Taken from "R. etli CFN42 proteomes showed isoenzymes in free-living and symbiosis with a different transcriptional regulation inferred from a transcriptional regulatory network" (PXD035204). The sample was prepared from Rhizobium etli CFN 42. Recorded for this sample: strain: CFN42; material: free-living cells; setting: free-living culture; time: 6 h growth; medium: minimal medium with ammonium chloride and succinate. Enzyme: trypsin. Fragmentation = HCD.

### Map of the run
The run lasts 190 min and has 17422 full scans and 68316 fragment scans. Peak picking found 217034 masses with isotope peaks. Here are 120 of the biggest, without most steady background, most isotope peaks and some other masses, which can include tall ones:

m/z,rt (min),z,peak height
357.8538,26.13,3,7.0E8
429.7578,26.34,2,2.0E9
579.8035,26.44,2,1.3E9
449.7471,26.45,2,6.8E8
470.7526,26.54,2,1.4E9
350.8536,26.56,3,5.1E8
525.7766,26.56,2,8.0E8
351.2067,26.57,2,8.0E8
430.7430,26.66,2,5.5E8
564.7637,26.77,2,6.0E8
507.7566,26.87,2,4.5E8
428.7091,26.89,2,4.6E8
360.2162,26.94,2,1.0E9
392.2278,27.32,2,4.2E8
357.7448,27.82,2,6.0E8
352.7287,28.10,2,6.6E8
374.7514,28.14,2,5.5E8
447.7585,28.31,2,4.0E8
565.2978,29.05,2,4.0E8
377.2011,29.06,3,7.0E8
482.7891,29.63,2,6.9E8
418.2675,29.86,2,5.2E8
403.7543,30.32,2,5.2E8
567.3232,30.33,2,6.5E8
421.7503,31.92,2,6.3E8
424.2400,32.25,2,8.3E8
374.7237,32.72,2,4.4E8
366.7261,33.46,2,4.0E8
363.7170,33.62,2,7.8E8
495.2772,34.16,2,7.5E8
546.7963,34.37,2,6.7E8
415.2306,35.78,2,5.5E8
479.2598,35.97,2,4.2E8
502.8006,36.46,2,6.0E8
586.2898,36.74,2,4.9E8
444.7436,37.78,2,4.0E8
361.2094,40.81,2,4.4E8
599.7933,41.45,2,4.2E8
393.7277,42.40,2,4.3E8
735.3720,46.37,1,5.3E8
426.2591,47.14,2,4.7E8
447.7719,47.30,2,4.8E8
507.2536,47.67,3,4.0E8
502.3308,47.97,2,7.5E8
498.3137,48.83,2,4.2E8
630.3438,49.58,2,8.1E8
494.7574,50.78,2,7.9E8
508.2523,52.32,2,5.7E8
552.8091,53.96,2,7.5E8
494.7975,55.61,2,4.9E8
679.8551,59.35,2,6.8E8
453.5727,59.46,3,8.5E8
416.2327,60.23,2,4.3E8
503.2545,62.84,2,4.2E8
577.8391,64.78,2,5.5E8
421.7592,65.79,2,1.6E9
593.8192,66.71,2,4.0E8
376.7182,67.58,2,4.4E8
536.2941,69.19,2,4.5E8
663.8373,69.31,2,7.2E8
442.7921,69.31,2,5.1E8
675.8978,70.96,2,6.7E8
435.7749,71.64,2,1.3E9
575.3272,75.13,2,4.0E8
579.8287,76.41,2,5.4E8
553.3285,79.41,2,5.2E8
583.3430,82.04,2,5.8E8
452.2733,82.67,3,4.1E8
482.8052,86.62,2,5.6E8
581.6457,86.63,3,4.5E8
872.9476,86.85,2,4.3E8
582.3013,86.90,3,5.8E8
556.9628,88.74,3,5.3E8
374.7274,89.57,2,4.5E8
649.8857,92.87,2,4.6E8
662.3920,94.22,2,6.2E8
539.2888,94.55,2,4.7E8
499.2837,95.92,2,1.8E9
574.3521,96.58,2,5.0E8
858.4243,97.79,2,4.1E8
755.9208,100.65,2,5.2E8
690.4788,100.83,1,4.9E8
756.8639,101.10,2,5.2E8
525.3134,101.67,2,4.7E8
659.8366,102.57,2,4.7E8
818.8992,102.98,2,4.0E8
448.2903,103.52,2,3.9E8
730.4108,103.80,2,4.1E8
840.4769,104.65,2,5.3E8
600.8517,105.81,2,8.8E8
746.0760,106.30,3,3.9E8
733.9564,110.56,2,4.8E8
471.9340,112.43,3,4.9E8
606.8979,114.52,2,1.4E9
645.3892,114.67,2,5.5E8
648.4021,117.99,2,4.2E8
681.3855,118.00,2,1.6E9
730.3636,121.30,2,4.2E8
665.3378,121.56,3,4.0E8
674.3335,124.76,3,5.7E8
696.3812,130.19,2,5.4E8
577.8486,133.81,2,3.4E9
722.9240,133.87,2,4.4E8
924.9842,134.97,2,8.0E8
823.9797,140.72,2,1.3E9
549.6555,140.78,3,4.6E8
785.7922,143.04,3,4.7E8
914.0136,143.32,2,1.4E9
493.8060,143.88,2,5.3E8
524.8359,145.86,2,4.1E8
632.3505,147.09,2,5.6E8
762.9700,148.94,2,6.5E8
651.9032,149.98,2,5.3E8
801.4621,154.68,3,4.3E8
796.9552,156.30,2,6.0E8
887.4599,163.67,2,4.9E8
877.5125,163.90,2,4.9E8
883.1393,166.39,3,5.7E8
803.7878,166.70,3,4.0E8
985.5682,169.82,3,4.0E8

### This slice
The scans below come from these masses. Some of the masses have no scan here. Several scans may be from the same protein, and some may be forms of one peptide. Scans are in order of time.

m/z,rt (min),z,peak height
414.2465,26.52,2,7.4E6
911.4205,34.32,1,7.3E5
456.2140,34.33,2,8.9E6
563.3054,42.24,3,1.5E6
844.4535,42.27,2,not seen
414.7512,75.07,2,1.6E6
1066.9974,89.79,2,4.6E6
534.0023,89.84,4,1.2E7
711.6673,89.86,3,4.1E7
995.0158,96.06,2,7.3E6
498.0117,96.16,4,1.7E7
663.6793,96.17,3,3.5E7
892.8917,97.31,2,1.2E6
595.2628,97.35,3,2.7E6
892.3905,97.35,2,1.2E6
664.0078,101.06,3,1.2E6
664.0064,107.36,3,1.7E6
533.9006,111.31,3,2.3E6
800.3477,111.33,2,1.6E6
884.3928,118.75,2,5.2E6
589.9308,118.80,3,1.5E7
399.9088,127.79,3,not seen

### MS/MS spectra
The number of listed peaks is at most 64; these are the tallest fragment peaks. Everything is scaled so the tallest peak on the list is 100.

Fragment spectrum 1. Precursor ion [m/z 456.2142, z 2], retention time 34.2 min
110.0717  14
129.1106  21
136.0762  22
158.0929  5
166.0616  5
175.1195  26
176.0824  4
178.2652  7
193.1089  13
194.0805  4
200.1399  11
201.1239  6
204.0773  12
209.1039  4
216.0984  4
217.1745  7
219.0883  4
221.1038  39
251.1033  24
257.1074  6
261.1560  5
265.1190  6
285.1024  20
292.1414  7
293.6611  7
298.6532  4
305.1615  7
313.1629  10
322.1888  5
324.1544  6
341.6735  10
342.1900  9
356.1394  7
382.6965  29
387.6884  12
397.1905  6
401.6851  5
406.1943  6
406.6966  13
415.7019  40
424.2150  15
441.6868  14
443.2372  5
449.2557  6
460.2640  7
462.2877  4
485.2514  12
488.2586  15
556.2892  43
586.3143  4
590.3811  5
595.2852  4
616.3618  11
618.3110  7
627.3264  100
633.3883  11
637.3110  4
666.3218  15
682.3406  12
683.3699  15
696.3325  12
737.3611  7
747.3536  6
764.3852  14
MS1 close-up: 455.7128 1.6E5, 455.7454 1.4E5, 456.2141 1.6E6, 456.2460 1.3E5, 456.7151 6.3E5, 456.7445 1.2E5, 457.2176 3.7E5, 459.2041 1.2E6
Peptide matches:
#1 M[+15.9949]HAAYFR [confident]
Assignments: 175.1195 y1+ +R | 322.1888 y2+ +F | 485.2514 y3+ +Y | 556.2892 y4+ +A | 627.3264 y5+ +A | 764.3852 y6+ +H | 382.6965 y6++ | 285.1024 b2+ +M[+15.9949]H | 356.1394 b3+ +A | 158.0929 y1-NH3+ | 305.1615 y2-NH3+ | 747.3536 y6-NH3+ | 221.1038 b2-CH4SO+ | 292.1414 b3-CH4SO+ | 257.1074 a2+ | 424.2150 precursor-CH4SO++ | 110.0717 imm. H | 136.0762 imm. Y

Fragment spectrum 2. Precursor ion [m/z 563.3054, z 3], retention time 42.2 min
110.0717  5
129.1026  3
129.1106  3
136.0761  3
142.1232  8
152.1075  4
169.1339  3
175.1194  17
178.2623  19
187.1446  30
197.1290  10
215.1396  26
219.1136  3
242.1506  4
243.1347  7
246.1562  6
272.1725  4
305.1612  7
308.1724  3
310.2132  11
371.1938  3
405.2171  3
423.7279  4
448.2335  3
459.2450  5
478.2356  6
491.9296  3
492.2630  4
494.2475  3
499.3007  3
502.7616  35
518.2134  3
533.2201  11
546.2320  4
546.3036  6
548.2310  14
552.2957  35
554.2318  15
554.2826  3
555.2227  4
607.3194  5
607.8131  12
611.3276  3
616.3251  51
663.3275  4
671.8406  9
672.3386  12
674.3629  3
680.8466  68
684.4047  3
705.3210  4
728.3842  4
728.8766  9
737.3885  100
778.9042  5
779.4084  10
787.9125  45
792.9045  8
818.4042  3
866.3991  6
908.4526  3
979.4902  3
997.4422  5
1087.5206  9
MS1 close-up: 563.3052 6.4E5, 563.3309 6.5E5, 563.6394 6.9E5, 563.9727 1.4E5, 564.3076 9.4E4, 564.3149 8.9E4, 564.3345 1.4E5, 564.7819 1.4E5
Peptide matches:
#1 LTLEQVSAGHSHRPR [confident]
Assignments: 175.1194 y1+ +R | 272.1725 y2+ +P | 423.7279 y7++ | 459.2450 y8++ +A | 502.7616 y9++ +S | 552.2957 y10++ +V | 616.3251 y11++ +Q | 680.8466 y12++ +E | 737.3885 y13++ +L | 491.9296 y13+++ | 787.9125 y14++ +T | 215.1396 b2+ +LT | 494.2475 y9-NH3++ | 607.3194 y11-H2O++ | 607.8131 y11-NH3++ | 671.8406 y12-H2O++ | 672.3386 y12-NH3++ | 728.3842 y13-H2O++ | 728.8766 y13-NH3++ | 778.9042 y14-H2O++ | 197.1290 b2-H2O+ | 310.2132 b3-H2O+ | 187.1446 a2+ | 243.1347 int LE | 371.1938 int LEQ | 110.0717 imm. H | 492.2630 y13+++ iso1

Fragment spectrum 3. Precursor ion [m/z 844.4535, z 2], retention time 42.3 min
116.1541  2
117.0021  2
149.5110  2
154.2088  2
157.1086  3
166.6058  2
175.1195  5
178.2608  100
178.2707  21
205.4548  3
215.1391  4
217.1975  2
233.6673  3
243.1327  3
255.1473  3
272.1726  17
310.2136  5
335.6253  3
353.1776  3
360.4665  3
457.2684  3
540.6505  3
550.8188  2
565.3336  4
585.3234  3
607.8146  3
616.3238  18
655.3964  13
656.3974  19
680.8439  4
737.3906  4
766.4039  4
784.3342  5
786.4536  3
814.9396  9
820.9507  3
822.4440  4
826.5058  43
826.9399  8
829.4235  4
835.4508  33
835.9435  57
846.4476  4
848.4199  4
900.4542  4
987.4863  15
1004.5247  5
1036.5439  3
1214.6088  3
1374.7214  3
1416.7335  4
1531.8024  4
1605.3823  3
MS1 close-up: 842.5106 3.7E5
The same neutral mass as scan 2, at another charge and at about the same time. Recurring here: that scan's b2+, y1+, y2+, y11++, y12++ and y13++.
Peptide matches:
#1 LTLEQVSAGHSHRPR [confident]
Assignments: 175.1195 y1+ +R | 272.1726 y2+ +P | 565.3336 y4+ +HR | 846.4476 y7+ +GHS | 1004.5247 y9+ +SA | 616.3238 y11++ +QV | 680.8439 y12++ +E | 737.3906 y13++ +L | 215.1391 b2+ +LT | 457.2684 b4+ +LE | 585.3234 b5+ +Q | 1036.5439 b10+ | 1416.7335 b13+ +SHR | 157.1086 y1-H2O+ | 255.1473 y2-NH3+ | 829.4235 y7-NH3+ | 900.4542 y8-NH3+ | 987.4863 y9-NH3+ | 1214.6088 y11-NH3+ | 607.8146 y11-NH3++ | 310.2136 b3-H2O+ | 835.4508 precursor-H2O++ | 835.9435 precursor-NH3++ | 243.1327 int LE

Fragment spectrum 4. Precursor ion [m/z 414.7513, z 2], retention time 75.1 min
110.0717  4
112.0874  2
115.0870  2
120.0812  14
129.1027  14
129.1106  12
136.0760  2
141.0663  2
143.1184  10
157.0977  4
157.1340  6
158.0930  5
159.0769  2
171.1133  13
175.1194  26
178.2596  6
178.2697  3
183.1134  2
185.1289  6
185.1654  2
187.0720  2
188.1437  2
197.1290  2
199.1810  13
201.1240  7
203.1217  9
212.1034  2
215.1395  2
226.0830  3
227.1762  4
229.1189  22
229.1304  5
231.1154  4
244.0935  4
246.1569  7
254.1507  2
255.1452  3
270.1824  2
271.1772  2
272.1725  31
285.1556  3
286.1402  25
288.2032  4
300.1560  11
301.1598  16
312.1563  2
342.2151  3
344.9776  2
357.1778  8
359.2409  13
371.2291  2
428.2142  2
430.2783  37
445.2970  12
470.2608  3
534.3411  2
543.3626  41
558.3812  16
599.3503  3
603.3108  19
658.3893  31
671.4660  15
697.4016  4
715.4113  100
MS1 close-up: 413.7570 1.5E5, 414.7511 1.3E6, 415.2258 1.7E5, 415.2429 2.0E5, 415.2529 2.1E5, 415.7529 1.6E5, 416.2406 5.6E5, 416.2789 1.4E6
Peptide matches:
#1 IGDLAIAR [confident]
Assignments: 175.1194 y1+ +R | 246.1569 y2+ +A | 359.2409 y3+ +I | 430.2783 y4+ +A | 543.3626 y5+ +L | 658.3893 y6+ +D | 715.4113 y7+ +G | 171.1133 b2+ +IG | 286.1402 b3+ +D | 470.2608 b5+ +LA | 158.0930 y1-NH3+ | 229.1304 y2-NH3+ | 342.2151 y3-NH3+ | 697.4016 y7-H2O+ | 143.1184 a2+ | 157.1340 int LA-CO | 185.1289 int LA | 201.1240 int DL-CO | 229.1189 int DL | 300.1560 int DLA | 357.1778 int GDLA | 112.0874 imm. R-NH3

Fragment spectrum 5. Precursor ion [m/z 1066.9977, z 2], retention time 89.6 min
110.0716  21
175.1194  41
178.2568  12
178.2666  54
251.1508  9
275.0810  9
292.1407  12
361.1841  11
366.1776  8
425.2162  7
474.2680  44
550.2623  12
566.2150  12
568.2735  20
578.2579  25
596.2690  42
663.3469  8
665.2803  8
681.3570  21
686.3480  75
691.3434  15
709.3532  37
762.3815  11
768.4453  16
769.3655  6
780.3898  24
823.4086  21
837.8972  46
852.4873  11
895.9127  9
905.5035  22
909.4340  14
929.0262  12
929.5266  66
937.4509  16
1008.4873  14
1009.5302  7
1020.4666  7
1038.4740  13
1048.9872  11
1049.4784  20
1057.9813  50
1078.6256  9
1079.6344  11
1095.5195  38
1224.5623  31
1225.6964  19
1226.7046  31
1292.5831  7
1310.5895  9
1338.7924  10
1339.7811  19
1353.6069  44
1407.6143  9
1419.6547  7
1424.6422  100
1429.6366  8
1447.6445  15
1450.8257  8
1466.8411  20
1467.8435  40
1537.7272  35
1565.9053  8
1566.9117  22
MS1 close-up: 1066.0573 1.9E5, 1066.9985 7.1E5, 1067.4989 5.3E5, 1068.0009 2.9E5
Peptide matches:
#1 ETLDHLAEESANHPDLADR [confident]
Assignments: 175.1194 y1+ +R | 361.1841 y3+ +AD | 474.2680 y4+ +L | 686.3480 y6+ +PD | 823.4086 y7+ +H | 937.4509 y8+ +N | 1008.4873 y9+ +A | 1095.5195 y10+ +S | 1224.5623 y11+ +E | 1353.6069 y12+ +E | 1424.6422 y13+ +A | 1537.7272 y14+ +L | 769.3655 y14++ | 837.8972 y15++ +H | 596.2690 b5+ | 709.3532 b6+ +L | 780.3898 b7+ +A | 909.4340 b8+ +E | 1038.4740 b9+ +E | 1310.5895 b12+ +SAN | 1447.6445 b13+ +H | 1407.6143 y13-NH3+ | 578.2579 b5-H2O+ | 691.3434 b6-H2O+ | 762.3815 b7-H2O+ | 1020.4666 b9-H2O+ | 1292.5831 b12-H2O+ | 1429.6366 b13-H2O+ | 568.2735 a5+ | 681.3570 a6+ | 1419.6547 a13+ | 251.1508 int HL | 366.1776 int LDH | 110.0716 imm. H

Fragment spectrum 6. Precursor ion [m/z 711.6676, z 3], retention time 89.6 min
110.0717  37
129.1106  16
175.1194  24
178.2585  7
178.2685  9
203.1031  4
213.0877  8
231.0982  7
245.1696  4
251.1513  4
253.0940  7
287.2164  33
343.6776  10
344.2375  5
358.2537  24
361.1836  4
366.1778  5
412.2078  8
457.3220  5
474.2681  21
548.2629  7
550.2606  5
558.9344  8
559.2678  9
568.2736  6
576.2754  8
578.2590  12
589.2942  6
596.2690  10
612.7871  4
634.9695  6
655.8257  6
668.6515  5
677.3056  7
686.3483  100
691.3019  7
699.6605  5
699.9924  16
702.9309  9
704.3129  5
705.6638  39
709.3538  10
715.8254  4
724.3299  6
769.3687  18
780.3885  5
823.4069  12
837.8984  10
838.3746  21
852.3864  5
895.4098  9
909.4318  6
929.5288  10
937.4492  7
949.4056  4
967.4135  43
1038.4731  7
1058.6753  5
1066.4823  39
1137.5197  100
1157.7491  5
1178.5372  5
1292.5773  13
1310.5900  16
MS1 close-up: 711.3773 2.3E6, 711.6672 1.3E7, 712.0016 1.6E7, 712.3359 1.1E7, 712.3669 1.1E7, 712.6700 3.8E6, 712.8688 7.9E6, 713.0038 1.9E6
Same neutral mass as scan 5, in a different charge state and at about the same time. The peaks in common include that scan's y1+, y3+, y4+, y6+, y7+, y8+, y14++ and y15++.
Peptide matches:
#1 ETLDHLAEESANHPDLADR [confident]
Assignments: 175.1194 y1+ +R | 361.1836 y3+ +AD | 474.2681 y4+ +L | 589.2942 y5+ +D | 686.3483 y6+ +P | 343.6776 y6++ | 823.4069 y7+ +H | 412.2078 y7++ | 937.4492 y8+ +N | 548.2629 y10++ +SA | 612.7871 y11++ +E | 677.3056 y12++ +E | 769.3687 y14++ +LA | 837.8984 y15++ +H | 895.4098 y16++ +D | 634.9695 y17+++ +L | 668.6515 y18+++ +T | 231.0982 b2+ +ET | 596.2690 b5+ +LDH | 709.3538 b6+ +L | 780.3885 b7+ +A | 909.4318 b8+ +E | 1038.4731 b9+ +E | 1310.5900 b12+ +SAN | 724.3299 b13++ +H | 704.3129 y13-NH3++ | 213.0877 b2-H2O+ | 578.2590 b5-H2O+ | 1178.5372 b11-H2O+ | 1292.5773 b12-H2O+ | 203.1031 a2+ | 568.2736 a5+ | 705.6638 precursor-H2O+++ | 251.1513 int HL | 253.0940 int DH | 366.1778 int LDH | 110.0717 imm. H

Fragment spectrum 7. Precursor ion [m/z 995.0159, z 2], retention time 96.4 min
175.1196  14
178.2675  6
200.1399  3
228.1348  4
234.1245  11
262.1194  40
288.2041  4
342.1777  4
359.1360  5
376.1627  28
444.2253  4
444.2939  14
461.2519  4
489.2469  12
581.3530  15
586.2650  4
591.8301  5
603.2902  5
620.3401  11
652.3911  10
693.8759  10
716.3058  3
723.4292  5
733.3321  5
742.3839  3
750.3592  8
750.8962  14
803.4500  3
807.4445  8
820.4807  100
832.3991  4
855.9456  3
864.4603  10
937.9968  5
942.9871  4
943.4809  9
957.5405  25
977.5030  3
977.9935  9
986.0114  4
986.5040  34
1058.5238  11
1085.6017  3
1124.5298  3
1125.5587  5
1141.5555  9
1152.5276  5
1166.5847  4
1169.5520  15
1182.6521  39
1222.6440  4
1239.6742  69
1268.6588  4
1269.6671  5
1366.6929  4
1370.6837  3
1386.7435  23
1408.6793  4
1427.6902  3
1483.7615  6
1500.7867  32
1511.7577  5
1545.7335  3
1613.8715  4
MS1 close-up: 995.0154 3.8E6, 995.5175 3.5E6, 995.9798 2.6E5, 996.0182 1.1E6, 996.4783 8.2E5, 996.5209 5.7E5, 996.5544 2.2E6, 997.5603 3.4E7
Peptide matches:
#1 NFNINFGPQHPAAHGVLR [confident]
Assignments: 175.1196 y1+ +R | 288.2041 y2+ +L | 444.2939 y4+ +GV | 581.3530 y5+ +H | 652.3911 y6+ +A | 723.4292 y7+ +A | 820.4807 y8+ +P | 957.5405 y9+ +H | 1085.6017 y10+ +Q | 1182.6521 y11+ +P | 591.8301 y11++ | 1239.6742 y12+ +G | 620.3401 y12++ | 1386.7435 y13+ +F | 693.8759 y13++ | 1500.7867 y14+ +N | 750.8962 y14++ | 1613.8715 y15+ +I | 807.4445 y15++ | 864.4603 y16++ +N | 937.9968 y17++ +F | 262.1194 b2+ +NF | 376.1627 b3+ +N | 489.2469 b4+ +I | 603.2902 b5+ +N | 750.3592 b6+ +F | 1169.5520 b10+ | 1408.6793 b13+ +PAA | 1545.7335 b14+ +H | 803.4500 y8-NH3+ | 1222.6440 y12-NH3+ | 1483.7615 y14-NH3+ | 742.3839 y14-NH3++ | 855.9456 y16-NH3++ | 359.1360 b3-NH3+ | 586.2650 b5-NH3+ | 733.3321 b6-NH3+ | 1152.5276 b10-NH3+ | 234.1245 a2+ | 461.2519 a4+ | 1141.5555 a10+ | 986.0114 precursor-H2O++ | 986.5040 precursor-NH3++ | 200.1399 int NI-CO | 228.1348 int NI | 342.1777 int NIN

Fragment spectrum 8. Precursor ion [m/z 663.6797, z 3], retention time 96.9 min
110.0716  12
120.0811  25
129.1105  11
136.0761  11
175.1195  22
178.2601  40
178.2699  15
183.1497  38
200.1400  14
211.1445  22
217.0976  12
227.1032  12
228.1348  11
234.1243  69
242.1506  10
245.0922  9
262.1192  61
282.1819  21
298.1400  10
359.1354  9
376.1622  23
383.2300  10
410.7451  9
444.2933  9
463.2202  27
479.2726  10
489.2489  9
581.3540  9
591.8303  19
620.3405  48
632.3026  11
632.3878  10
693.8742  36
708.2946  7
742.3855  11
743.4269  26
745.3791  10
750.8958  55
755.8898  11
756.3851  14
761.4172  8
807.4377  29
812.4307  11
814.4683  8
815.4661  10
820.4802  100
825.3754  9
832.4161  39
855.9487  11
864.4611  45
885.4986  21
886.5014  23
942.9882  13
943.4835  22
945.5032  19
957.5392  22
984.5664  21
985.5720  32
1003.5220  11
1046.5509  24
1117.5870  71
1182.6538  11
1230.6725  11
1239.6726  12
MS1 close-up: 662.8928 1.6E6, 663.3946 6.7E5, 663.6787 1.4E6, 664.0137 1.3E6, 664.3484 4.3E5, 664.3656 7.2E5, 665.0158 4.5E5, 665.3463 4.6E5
The same neutral mass as scan 7, in a different charge state and at about the same time. Shared peaks include that scan's y11+, y11++, y12+, y12++, y13++, y14++, y15++ and y16++.
Peptide matches:
#1 NFNINFGPQHPAAHGVLR [confident]
Assignments: 175.1195 y1+ +R | 444.2933 y4+ +GVL | 581.3540 y5+ +H | 820.4802 y8+ +PAA | 410.7451 y8++ | 957.5392 y9+ +H | 479.2726 y9++ | 1182.6538 y11+ +PQ | 591.8303 y11++ | 1239.6726 y12+ +G | 620.3405 y12++ | 693.8742 y13++ +F | 750.8958 y14++ +N | 807.4377 y15++ +I | 864.4611 y16++ +N | 262.1192 b2+ +NF | 376.1622 b3+ +N | 489.2489 b4+ +I | 742.3855 y14-NH3++ | 855.9487 y16-NH3++ | 245.0922 b2-NH3+ | 359.1354 b3-NH3+ | 234.1243 a2+ | 200.1400 int NI-CO | 228.1348 int NI | 110.0716 imm. H | 120.0811 imm. F

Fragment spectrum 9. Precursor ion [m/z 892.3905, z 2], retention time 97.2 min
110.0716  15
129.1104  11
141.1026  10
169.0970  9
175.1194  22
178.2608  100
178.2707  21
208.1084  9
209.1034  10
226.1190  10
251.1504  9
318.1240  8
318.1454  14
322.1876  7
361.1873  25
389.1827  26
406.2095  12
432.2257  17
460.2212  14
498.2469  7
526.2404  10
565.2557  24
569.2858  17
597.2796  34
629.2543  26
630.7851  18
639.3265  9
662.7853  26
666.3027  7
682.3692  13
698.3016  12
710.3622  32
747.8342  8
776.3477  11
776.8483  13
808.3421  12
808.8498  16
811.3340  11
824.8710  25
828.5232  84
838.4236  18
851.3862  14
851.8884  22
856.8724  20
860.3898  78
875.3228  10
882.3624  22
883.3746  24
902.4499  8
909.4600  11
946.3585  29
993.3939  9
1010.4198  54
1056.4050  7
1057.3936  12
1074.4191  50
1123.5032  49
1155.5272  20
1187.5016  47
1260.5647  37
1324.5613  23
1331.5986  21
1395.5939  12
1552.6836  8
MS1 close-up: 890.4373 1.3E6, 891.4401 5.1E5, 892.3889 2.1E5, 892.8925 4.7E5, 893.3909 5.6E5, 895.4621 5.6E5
Peptide matches:
#1 APGYAHLQAMDFM[+15.9949]C[+57.0215]R [confident]
Assignments: 175.1194 y1+ +R | 629.2543 y4+ +FM[+15.9949]C[+57.0215] | 875.3228 y6+ +MD | 946.3585 y7+ +A | 1074.4191 y8+ +Q | 1187.5016 y9+ +L | 1324.5613 y10+ +H | 662.7853 y10++ | 1395.5939 y11+ +A | 698.3016 y11++ | 808.3421 y13++ +GY | 856.8724 y14++ +P | 169.0970 b2+ +AP | 226.1190 b3+ +G | 389.1827 b4+ +Y | 460.2212 b5+ +A | 597.2796 b6+ +H | 710.3622 b7+ +L | 838.4236 b8+ +Q | 909.4600 b9+ +A | 1155.5272 b11+ +MD | 318.1240 y2-NH3+ | 565.2557 y4-CH4SO+ | 882.3624 y7-CH4SO+ | 1010.4198 y8-CH4SO+ | 1056.4050 y8-H2O+ | 1057.3936 y8-NH3+ | 1123.5032 y9-CH4SO+ | 1260.5647 y10-CH4SO+ | 630.7851 y10-CH4SO++ | 1331.5986 y11-CH4SO+ | 666.3027 y11-CH4SO++ | 776.3477 y13-CH4SO++ | 824.8710 y14-CH4SO++ | 208.1084 b3-H2O+ | 141.1026 a2+ | 361.1873 a4+ | 432.2257 a5+ | 569.2858 a6+ | 682.3692 a7+ | 860.3898 precursor-CH4SO++ | 318.1454 int PGY | 322.1876 int AHL | 526.2404 int PGYAH | 639.3265 int PGYAHL | 110.0716 imm. H | 776.8483 y13-CH4SO++ iso1 | 808.8498 y13++ iso1

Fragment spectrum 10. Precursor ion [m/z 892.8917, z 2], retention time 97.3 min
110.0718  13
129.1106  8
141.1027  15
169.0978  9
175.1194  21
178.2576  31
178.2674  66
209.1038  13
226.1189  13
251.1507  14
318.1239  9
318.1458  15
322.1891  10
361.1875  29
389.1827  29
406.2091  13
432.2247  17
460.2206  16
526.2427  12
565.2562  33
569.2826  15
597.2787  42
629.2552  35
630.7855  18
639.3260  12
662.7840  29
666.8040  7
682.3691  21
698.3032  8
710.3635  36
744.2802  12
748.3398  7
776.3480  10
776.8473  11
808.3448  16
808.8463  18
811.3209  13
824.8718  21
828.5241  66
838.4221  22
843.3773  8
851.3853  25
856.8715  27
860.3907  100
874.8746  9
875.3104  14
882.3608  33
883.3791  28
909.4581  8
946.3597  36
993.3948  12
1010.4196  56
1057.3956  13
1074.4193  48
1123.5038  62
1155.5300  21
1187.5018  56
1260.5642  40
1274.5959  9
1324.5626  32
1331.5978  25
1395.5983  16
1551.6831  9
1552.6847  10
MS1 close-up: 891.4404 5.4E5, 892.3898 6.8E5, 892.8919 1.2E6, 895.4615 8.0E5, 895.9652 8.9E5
Peptide matches:
#1 APGYAHLQAMDFM[+15.9949]C[+57.0215]R via the M+1 peak [confident]
Assignments: 175.1194 y1+ +R | 629.2552 y4+ +FM[+15.9949]C[+57.0215] | 744.2802 y5+ +D | 946.3597 y7+ +AM | 1074.4193 y8+ +Q | 1187.5018 y9+ +L | 1324.5626 y10+ +H | 662.7840 y10++ | 1395.5983 y11+ +A | 698.3032 y11++ | 808.3448 y13++ +GY | 856.8715 y14++ +P | 169.0978 b2+ +AP | 226.1189 b3+ +G | 389.1827 b4+ +Y | 460.2206 b5+ +A | 597.2787 b6+ +H | 710.3635 b7+ +L | 838.4221 b8+ +Q | 909.4581 b9+ +A | 1155.5300 b11+ +MD | 318.1239 y2-NH3+ | 565.2562 y4-CH4SO+ | 811.3209 y6-CH4SO+ | 882.3608 y7-CH4SO+ | 1010.4196 y8-CH4SO+ | 1057.3956 y8-NH3+ | 1123.5038 y9-CH4SO+ | 1260.5642 y10-CH4SO+ | 630.7855 y10-CH4SO++ | 1331.5978 y11-CH4SO+ | 1551.6831 y13-CH4SO+ | 776.3480 y13-CH4SO++ | 824.8718 y14-CH4SO++ | 141.1027 a2+ | 361.1875 a4+ | 432.2247 a5+ | 569.2826 a6+ | 682.3691 a7+ | 860.3907 precursor-CH4SO++ | 883.3791 precursor-H2O++ | 209.1038 int AH | 251.1507 int HL | 318.1458 int PGY | 322.1891 int AHL | 526.2427 int PGYAH | 639.3260 int PGYAHL | 110.0718 imm. H | 776.8473 y13-CH4SO++ iso1 | 808.8463 y13++ iso1 | 1552.6847 y13-CH4SO+ iso1

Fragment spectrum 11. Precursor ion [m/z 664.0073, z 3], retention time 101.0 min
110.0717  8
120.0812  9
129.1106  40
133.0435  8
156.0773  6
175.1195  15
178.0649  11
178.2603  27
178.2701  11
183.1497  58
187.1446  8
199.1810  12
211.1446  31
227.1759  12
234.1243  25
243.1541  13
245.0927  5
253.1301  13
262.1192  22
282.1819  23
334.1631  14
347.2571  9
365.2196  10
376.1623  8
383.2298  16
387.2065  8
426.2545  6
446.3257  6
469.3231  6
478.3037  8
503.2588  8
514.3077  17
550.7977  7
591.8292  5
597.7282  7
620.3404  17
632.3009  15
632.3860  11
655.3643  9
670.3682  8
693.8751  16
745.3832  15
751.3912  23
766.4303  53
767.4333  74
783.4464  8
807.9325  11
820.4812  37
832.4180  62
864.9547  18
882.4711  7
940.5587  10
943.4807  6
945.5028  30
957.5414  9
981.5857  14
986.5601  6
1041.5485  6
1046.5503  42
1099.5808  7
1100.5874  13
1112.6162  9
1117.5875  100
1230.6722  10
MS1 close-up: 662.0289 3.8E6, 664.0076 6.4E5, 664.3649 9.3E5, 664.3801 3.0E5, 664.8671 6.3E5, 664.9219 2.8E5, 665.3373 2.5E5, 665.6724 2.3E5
Against scan 8, this peptide measures about 0.98 Da heavier. Recurring here: that scan's b2+, b3+, y1+, y8+, y9+, y11++, y12++ and y13++. Moved by the same mass, divided by the ion's charge: scan 8's y14++ to 751.3912, y15++ to 807.9325, y16++ to 864.9547.
Peptide matches:
#1 NFNIN[+0.9840]FGPQHPAAHGVLR [confident]
Assignments: 175.1195 y1+ +R | 820.4812 y8+ | 957.5414 y9+ +H | 591.8292 y11++ +PQ | 620.3404 y12++ +G | 693.8751 y13++ +F | 751.3912 y14++ +N[+0.9840] | 807.9325 y15++ +I | 864.9547 y16++ +N | 262.1192 b2+ +NF | 376.1623 b3+ +N | 245.0927 b2-NH3+ | 234.1243 a2+ | 110.0717 imm. H | 120.0812 imm. F

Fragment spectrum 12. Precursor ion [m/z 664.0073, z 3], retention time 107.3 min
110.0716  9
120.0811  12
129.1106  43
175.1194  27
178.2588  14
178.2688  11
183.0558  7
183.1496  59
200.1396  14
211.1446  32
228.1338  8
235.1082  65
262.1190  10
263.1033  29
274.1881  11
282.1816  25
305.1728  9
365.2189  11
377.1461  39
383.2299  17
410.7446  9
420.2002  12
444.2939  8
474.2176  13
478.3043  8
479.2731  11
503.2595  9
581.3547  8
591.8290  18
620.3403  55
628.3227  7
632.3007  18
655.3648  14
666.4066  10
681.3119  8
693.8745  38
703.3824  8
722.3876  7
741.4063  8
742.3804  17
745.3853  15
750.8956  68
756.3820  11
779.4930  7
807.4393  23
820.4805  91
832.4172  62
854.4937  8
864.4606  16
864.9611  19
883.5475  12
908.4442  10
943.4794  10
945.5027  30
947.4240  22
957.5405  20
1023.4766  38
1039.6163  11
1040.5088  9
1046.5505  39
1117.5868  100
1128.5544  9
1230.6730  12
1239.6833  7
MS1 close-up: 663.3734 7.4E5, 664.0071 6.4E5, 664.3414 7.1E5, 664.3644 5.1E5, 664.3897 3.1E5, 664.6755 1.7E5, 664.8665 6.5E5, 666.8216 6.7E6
Same precursor as scan 11, but 6 min later. A modification may sit on another residue here, which would move the fragments between the two sites. The peaks in common include that scan's y1+, y8+, y9+, y11++, y12++ and y13++.
Peptide matches:
#1 N[+0.9840]FNINFGPQHPAAHGVLR [fairly confident]
#2 NFN[+0.9840]INFGPQHPAAHGVLR [doubtful]
Too few site-determining ions to place the modification firmly.
Assignments under the best match: 175.1194 y1+ +R | 444.2939 y4+ +GVL | 581.3547 y5+ +H | 820.4805 y8+ +PAA | 410.7446 y8++ | 957.5405 y9+ +H | 479.2731 y9++ | 591.8290 y11++ +PQ | 1239.6833 y12+ +G | 620.3403 y12++ | 693.8745 y13++ +F | 750.8956 y14++ +N | 807.4393 y15++ +I | 864.4606 y16++ +N | 263.1033 b2+ +N[+0.9840]F | 377.1461 b3+ +N | 908.4442 b17++ | 742.3804 y14-NH3++ | 235.1082 a2+ | 200.1396 int NI-CO | 228.1338 int NI | 262.1190 int FN | 420.2002 int GPQH | 110.0716 imm. H | 120.0811 imm. F | 864.9611 y16++ iso1

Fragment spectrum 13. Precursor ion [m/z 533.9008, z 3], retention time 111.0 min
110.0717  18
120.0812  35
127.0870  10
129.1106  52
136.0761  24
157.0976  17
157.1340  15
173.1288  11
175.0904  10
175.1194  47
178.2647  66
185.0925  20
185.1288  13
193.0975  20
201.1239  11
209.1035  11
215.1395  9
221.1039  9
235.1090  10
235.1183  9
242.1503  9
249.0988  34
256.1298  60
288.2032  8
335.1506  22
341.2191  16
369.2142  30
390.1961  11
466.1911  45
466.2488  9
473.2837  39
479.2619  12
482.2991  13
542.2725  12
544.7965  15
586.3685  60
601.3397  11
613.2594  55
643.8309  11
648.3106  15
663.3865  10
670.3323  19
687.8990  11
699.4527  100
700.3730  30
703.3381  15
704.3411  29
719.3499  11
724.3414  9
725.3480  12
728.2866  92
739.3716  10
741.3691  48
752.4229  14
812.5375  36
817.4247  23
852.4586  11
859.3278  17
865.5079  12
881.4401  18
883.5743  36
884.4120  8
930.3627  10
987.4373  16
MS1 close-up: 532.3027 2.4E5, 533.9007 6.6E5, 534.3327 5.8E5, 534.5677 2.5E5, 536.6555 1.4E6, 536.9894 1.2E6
Peptide matches:
#1 GYAHLQAMDFMC[+57.0215]R [confident]
Assignments: 175.1194 y1+ +R | 335.1506 y2+ +C[+57.0215] | 466.1911 y3+ +M | 613.2594 y4+ +F | 728.2866 y5+ +D | 859.3278 y6+ +M | 930.3627 y7+ +A | 542.2725 b5+ | 670.3323 b6+ +Q | 741.3691 b7+ +A | 987.4373 b9+ +MD | 724.3414 b7-NH3+ | 193.0975 a2+ | 110.0717 imm. H | 120.0812 imm. F | 136.0761 imm. Y

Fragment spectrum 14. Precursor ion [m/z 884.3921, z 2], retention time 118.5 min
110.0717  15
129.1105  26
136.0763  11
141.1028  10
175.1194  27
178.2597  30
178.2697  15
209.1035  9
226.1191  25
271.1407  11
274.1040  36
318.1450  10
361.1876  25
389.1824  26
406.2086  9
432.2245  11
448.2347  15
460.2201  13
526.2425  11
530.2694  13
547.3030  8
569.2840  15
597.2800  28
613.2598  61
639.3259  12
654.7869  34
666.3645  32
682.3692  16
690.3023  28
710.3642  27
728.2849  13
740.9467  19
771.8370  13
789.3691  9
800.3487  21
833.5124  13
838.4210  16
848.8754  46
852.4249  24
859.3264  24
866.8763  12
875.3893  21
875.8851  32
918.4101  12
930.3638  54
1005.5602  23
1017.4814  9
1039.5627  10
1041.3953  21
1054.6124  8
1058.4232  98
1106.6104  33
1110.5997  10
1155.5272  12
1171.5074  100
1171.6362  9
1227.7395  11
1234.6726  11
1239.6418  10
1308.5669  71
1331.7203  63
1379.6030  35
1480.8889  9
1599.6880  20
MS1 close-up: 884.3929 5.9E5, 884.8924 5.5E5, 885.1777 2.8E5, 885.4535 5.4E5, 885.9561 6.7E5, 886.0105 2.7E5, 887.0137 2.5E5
Relative to scan 9, this peptide measures about 16.00 Da lighter. Shared peaks include that scan's b3+, b4+, b5+, b6+, b7+, b8+, b11+ and y1+. Moved by the same mass: that scan's y4+ to 613.2598, y6+ to 859.3264, y7+ to 930.3638, y8+ to 1058.4232, y9+ to 1171.5074.
Peptide matches:
#1 APGYAHLQAMDFMC[+57.0215]R [confident]
Assignments: 175.1194 y1+ +R | 613.2598 y4+ +FMC[+57.0215] | 728.2849 y5+ +D | 859.3264 y6+ +M | 930.3638 y7+ +A | 1058.4232 y8+ +Q | 1171.5074 y9+ +L | 1308.5669 y10+ +H | 654.7869 y10++ | 1379.6030 y11+ +A | 690.3023 y11++ | 771.8370 y12++ +Y | 1599.6880 y13+ +G | 800.3487 y13++ | 848.8754 y14++ +P | 226.1191 b3+ +APG | 389.1824 b4+ +Y | 460.2201 b5+ +A | 597.2800 b6+ +H | 710.3642 b7+ +L | 838.4210 b8+ +Q | 1155.5272 b11+ +AMD | 1041.3953 y8-NH3+ | 141.1028 a2+ | 361.1876 a4+ | 432.2245 a5+ | 569.2840 a6+ | 682.3692 a7+ | 875.3893 precursor-H2O++ | 875.8851 precursor-NH3++ | 209.1035 int AH | 318.1450 int PGY | 526.2425 int PGYAH | 639.3259 int PGYAHL | 110.0717 imm. H | 136.0763 imm. Y

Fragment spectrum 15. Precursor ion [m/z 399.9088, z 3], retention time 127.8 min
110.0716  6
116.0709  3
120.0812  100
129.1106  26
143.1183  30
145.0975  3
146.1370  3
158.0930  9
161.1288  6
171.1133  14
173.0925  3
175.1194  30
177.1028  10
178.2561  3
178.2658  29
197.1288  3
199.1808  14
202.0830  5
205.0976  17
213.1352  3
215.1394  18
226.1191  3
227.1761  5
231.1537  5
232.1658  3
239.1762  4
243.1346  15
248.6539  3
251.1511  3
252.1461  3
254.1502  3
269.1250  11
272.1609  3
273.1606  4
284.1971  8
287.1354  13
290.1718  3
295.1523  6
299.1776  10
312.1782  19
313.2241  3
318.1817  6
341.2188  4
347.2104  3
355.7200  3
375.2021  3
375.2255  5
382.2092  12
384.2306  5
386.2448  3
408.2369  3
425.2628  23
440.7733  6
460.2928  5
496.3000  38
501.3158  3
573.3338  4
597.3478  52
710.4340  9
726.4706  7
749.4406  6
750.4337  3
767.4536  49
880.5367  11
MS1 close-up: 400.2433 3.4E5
Peptide matches:
#1 FGLLGLTAIHR [confident]
Assignments: 175.1194 y1+ +R | 312.1782 y2+ +H | 425.2628 y3+ +I | 213.1352 y3++ | 496.3000 y4+ +A | 248.6539 y4++ | 597.3478 y5+ +T | 299.1776 y5++ | 710.4340 y6+ +L | 355.7200 y6++ | 767.4536 y7+ +G | 384.2306 y7++ | 880.5367 y8+ +L | 440.7733 y8++ | 205.0976 b2+ +FG | 318.1817 b3+ +L | 158.0930 y1-NH3+ | 295.1523 y2-NH3+ | 408.2369 y3-NH3+ | 290.1718 y5-H2O++ | 347.2104 y6-NH3++ | 749.4406 y7-H2O+ | 750.4337 y7-NH3+ | 375.2255 y7-H2O++ | 177.1028 a2+ | 143.1183 int GL-CO | 145.0975 int TA-CO | 171.1133 int GL | 173.0925 int TA | 197.1288 int LT-H2O | 199.1808 int LL-CO | 215.1394 int LT | 227.1761 int LL | 251.1511 int IH | 254.1502 int GLT-H2O | 272.1609 int GLT | 284.1971 int GLL | 341.2188 int GLLG | 110.0716 imm. H | 120.0812 imm. F

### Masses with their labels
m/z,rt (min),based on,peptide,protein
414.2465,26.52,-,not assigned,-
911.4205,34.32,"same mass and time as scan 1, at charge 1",M[+15.9949]HAAYFR,nuoD1
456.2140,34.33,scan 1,M[+15.9949]HAAYFR,nuoD1
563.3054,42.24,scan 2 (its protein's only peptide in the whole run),LTLEQVSAGHSHRPR,Uncharacterized protein (Q2KBF9) (rests on one peptide)
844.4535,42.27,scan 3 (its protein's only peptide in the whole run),LTLEQVSAGHSHRPR,Uncharacterized protein (Q2KBF9) (rests on one peptide)
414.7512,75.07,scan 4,IGDLAIAR,moaE
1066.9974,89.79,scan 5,ETLDHLAEESANHPDLADR,dksA
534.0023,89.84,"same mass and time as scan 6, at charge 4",ETLDHLAEESANHPDLADR,dksA
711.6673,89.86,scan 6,ETLDHLAEESANHPDLADR,dksA
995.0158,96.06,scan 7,NFNINFGPQHPAAHGVLR,nuoD1
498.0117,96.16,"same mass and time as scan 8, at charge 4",NFNINFGPQHPAAHGVLR,nuoD1
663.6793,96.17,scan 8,NFNINFGPQHPAAHGVLR,nuoD1
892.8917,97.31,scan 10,APGYAHLQAMDFM[+15.9949]C[+57.0215]R via the M+1 peak,nuoD1
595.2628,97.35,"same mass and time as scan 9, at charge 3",APGYAHLQAMDFM[+15.9949]C[+57.0215]R,nuoD1
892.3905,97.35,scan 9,APGYAHLQAMDFM[+15.9949]C[+57.0215]R,nuoD1
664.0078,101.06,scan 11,NFNIN[+0.9840]FGPQHPAAHGVLR,nuoD1
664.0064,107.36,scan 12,N[+0.9840]FNINFGPQHPAAHGVLR (site uncertain),nuoD1
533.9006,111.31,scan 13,GYAHLQAMDFMC[+57.0215]R,nuoD1
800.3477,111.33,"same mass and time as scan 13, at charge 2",GYAHLQAMDFMC[+57.0215]R,nuoD1
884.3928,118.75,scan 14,APGYAHLQAMDFMC[+57.0215]R,nuoD1
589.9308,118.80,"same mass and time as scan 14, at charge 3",APGYAHLQAMDFMC[+57.0215]R,nuoD1
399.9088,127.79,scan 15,FGLLGLTAIHR,moaE

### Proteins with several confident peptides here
- Scans 1, 7, 8, 9, 10, 11, 12, 13 and 14: 4 peptides of NADH-quinone oxidoreductase subunit D 1 (nuoD1, Q2K9T1). These scans cover residues 8-25, 151-157 and 359-373 of its 396 residues.
- Scans 4 and 15: 2 peptides of Molybdopterin synthase catalytic subunit (moaE, Q2KA57). These scans cover residues 66-84 of its 153 residues.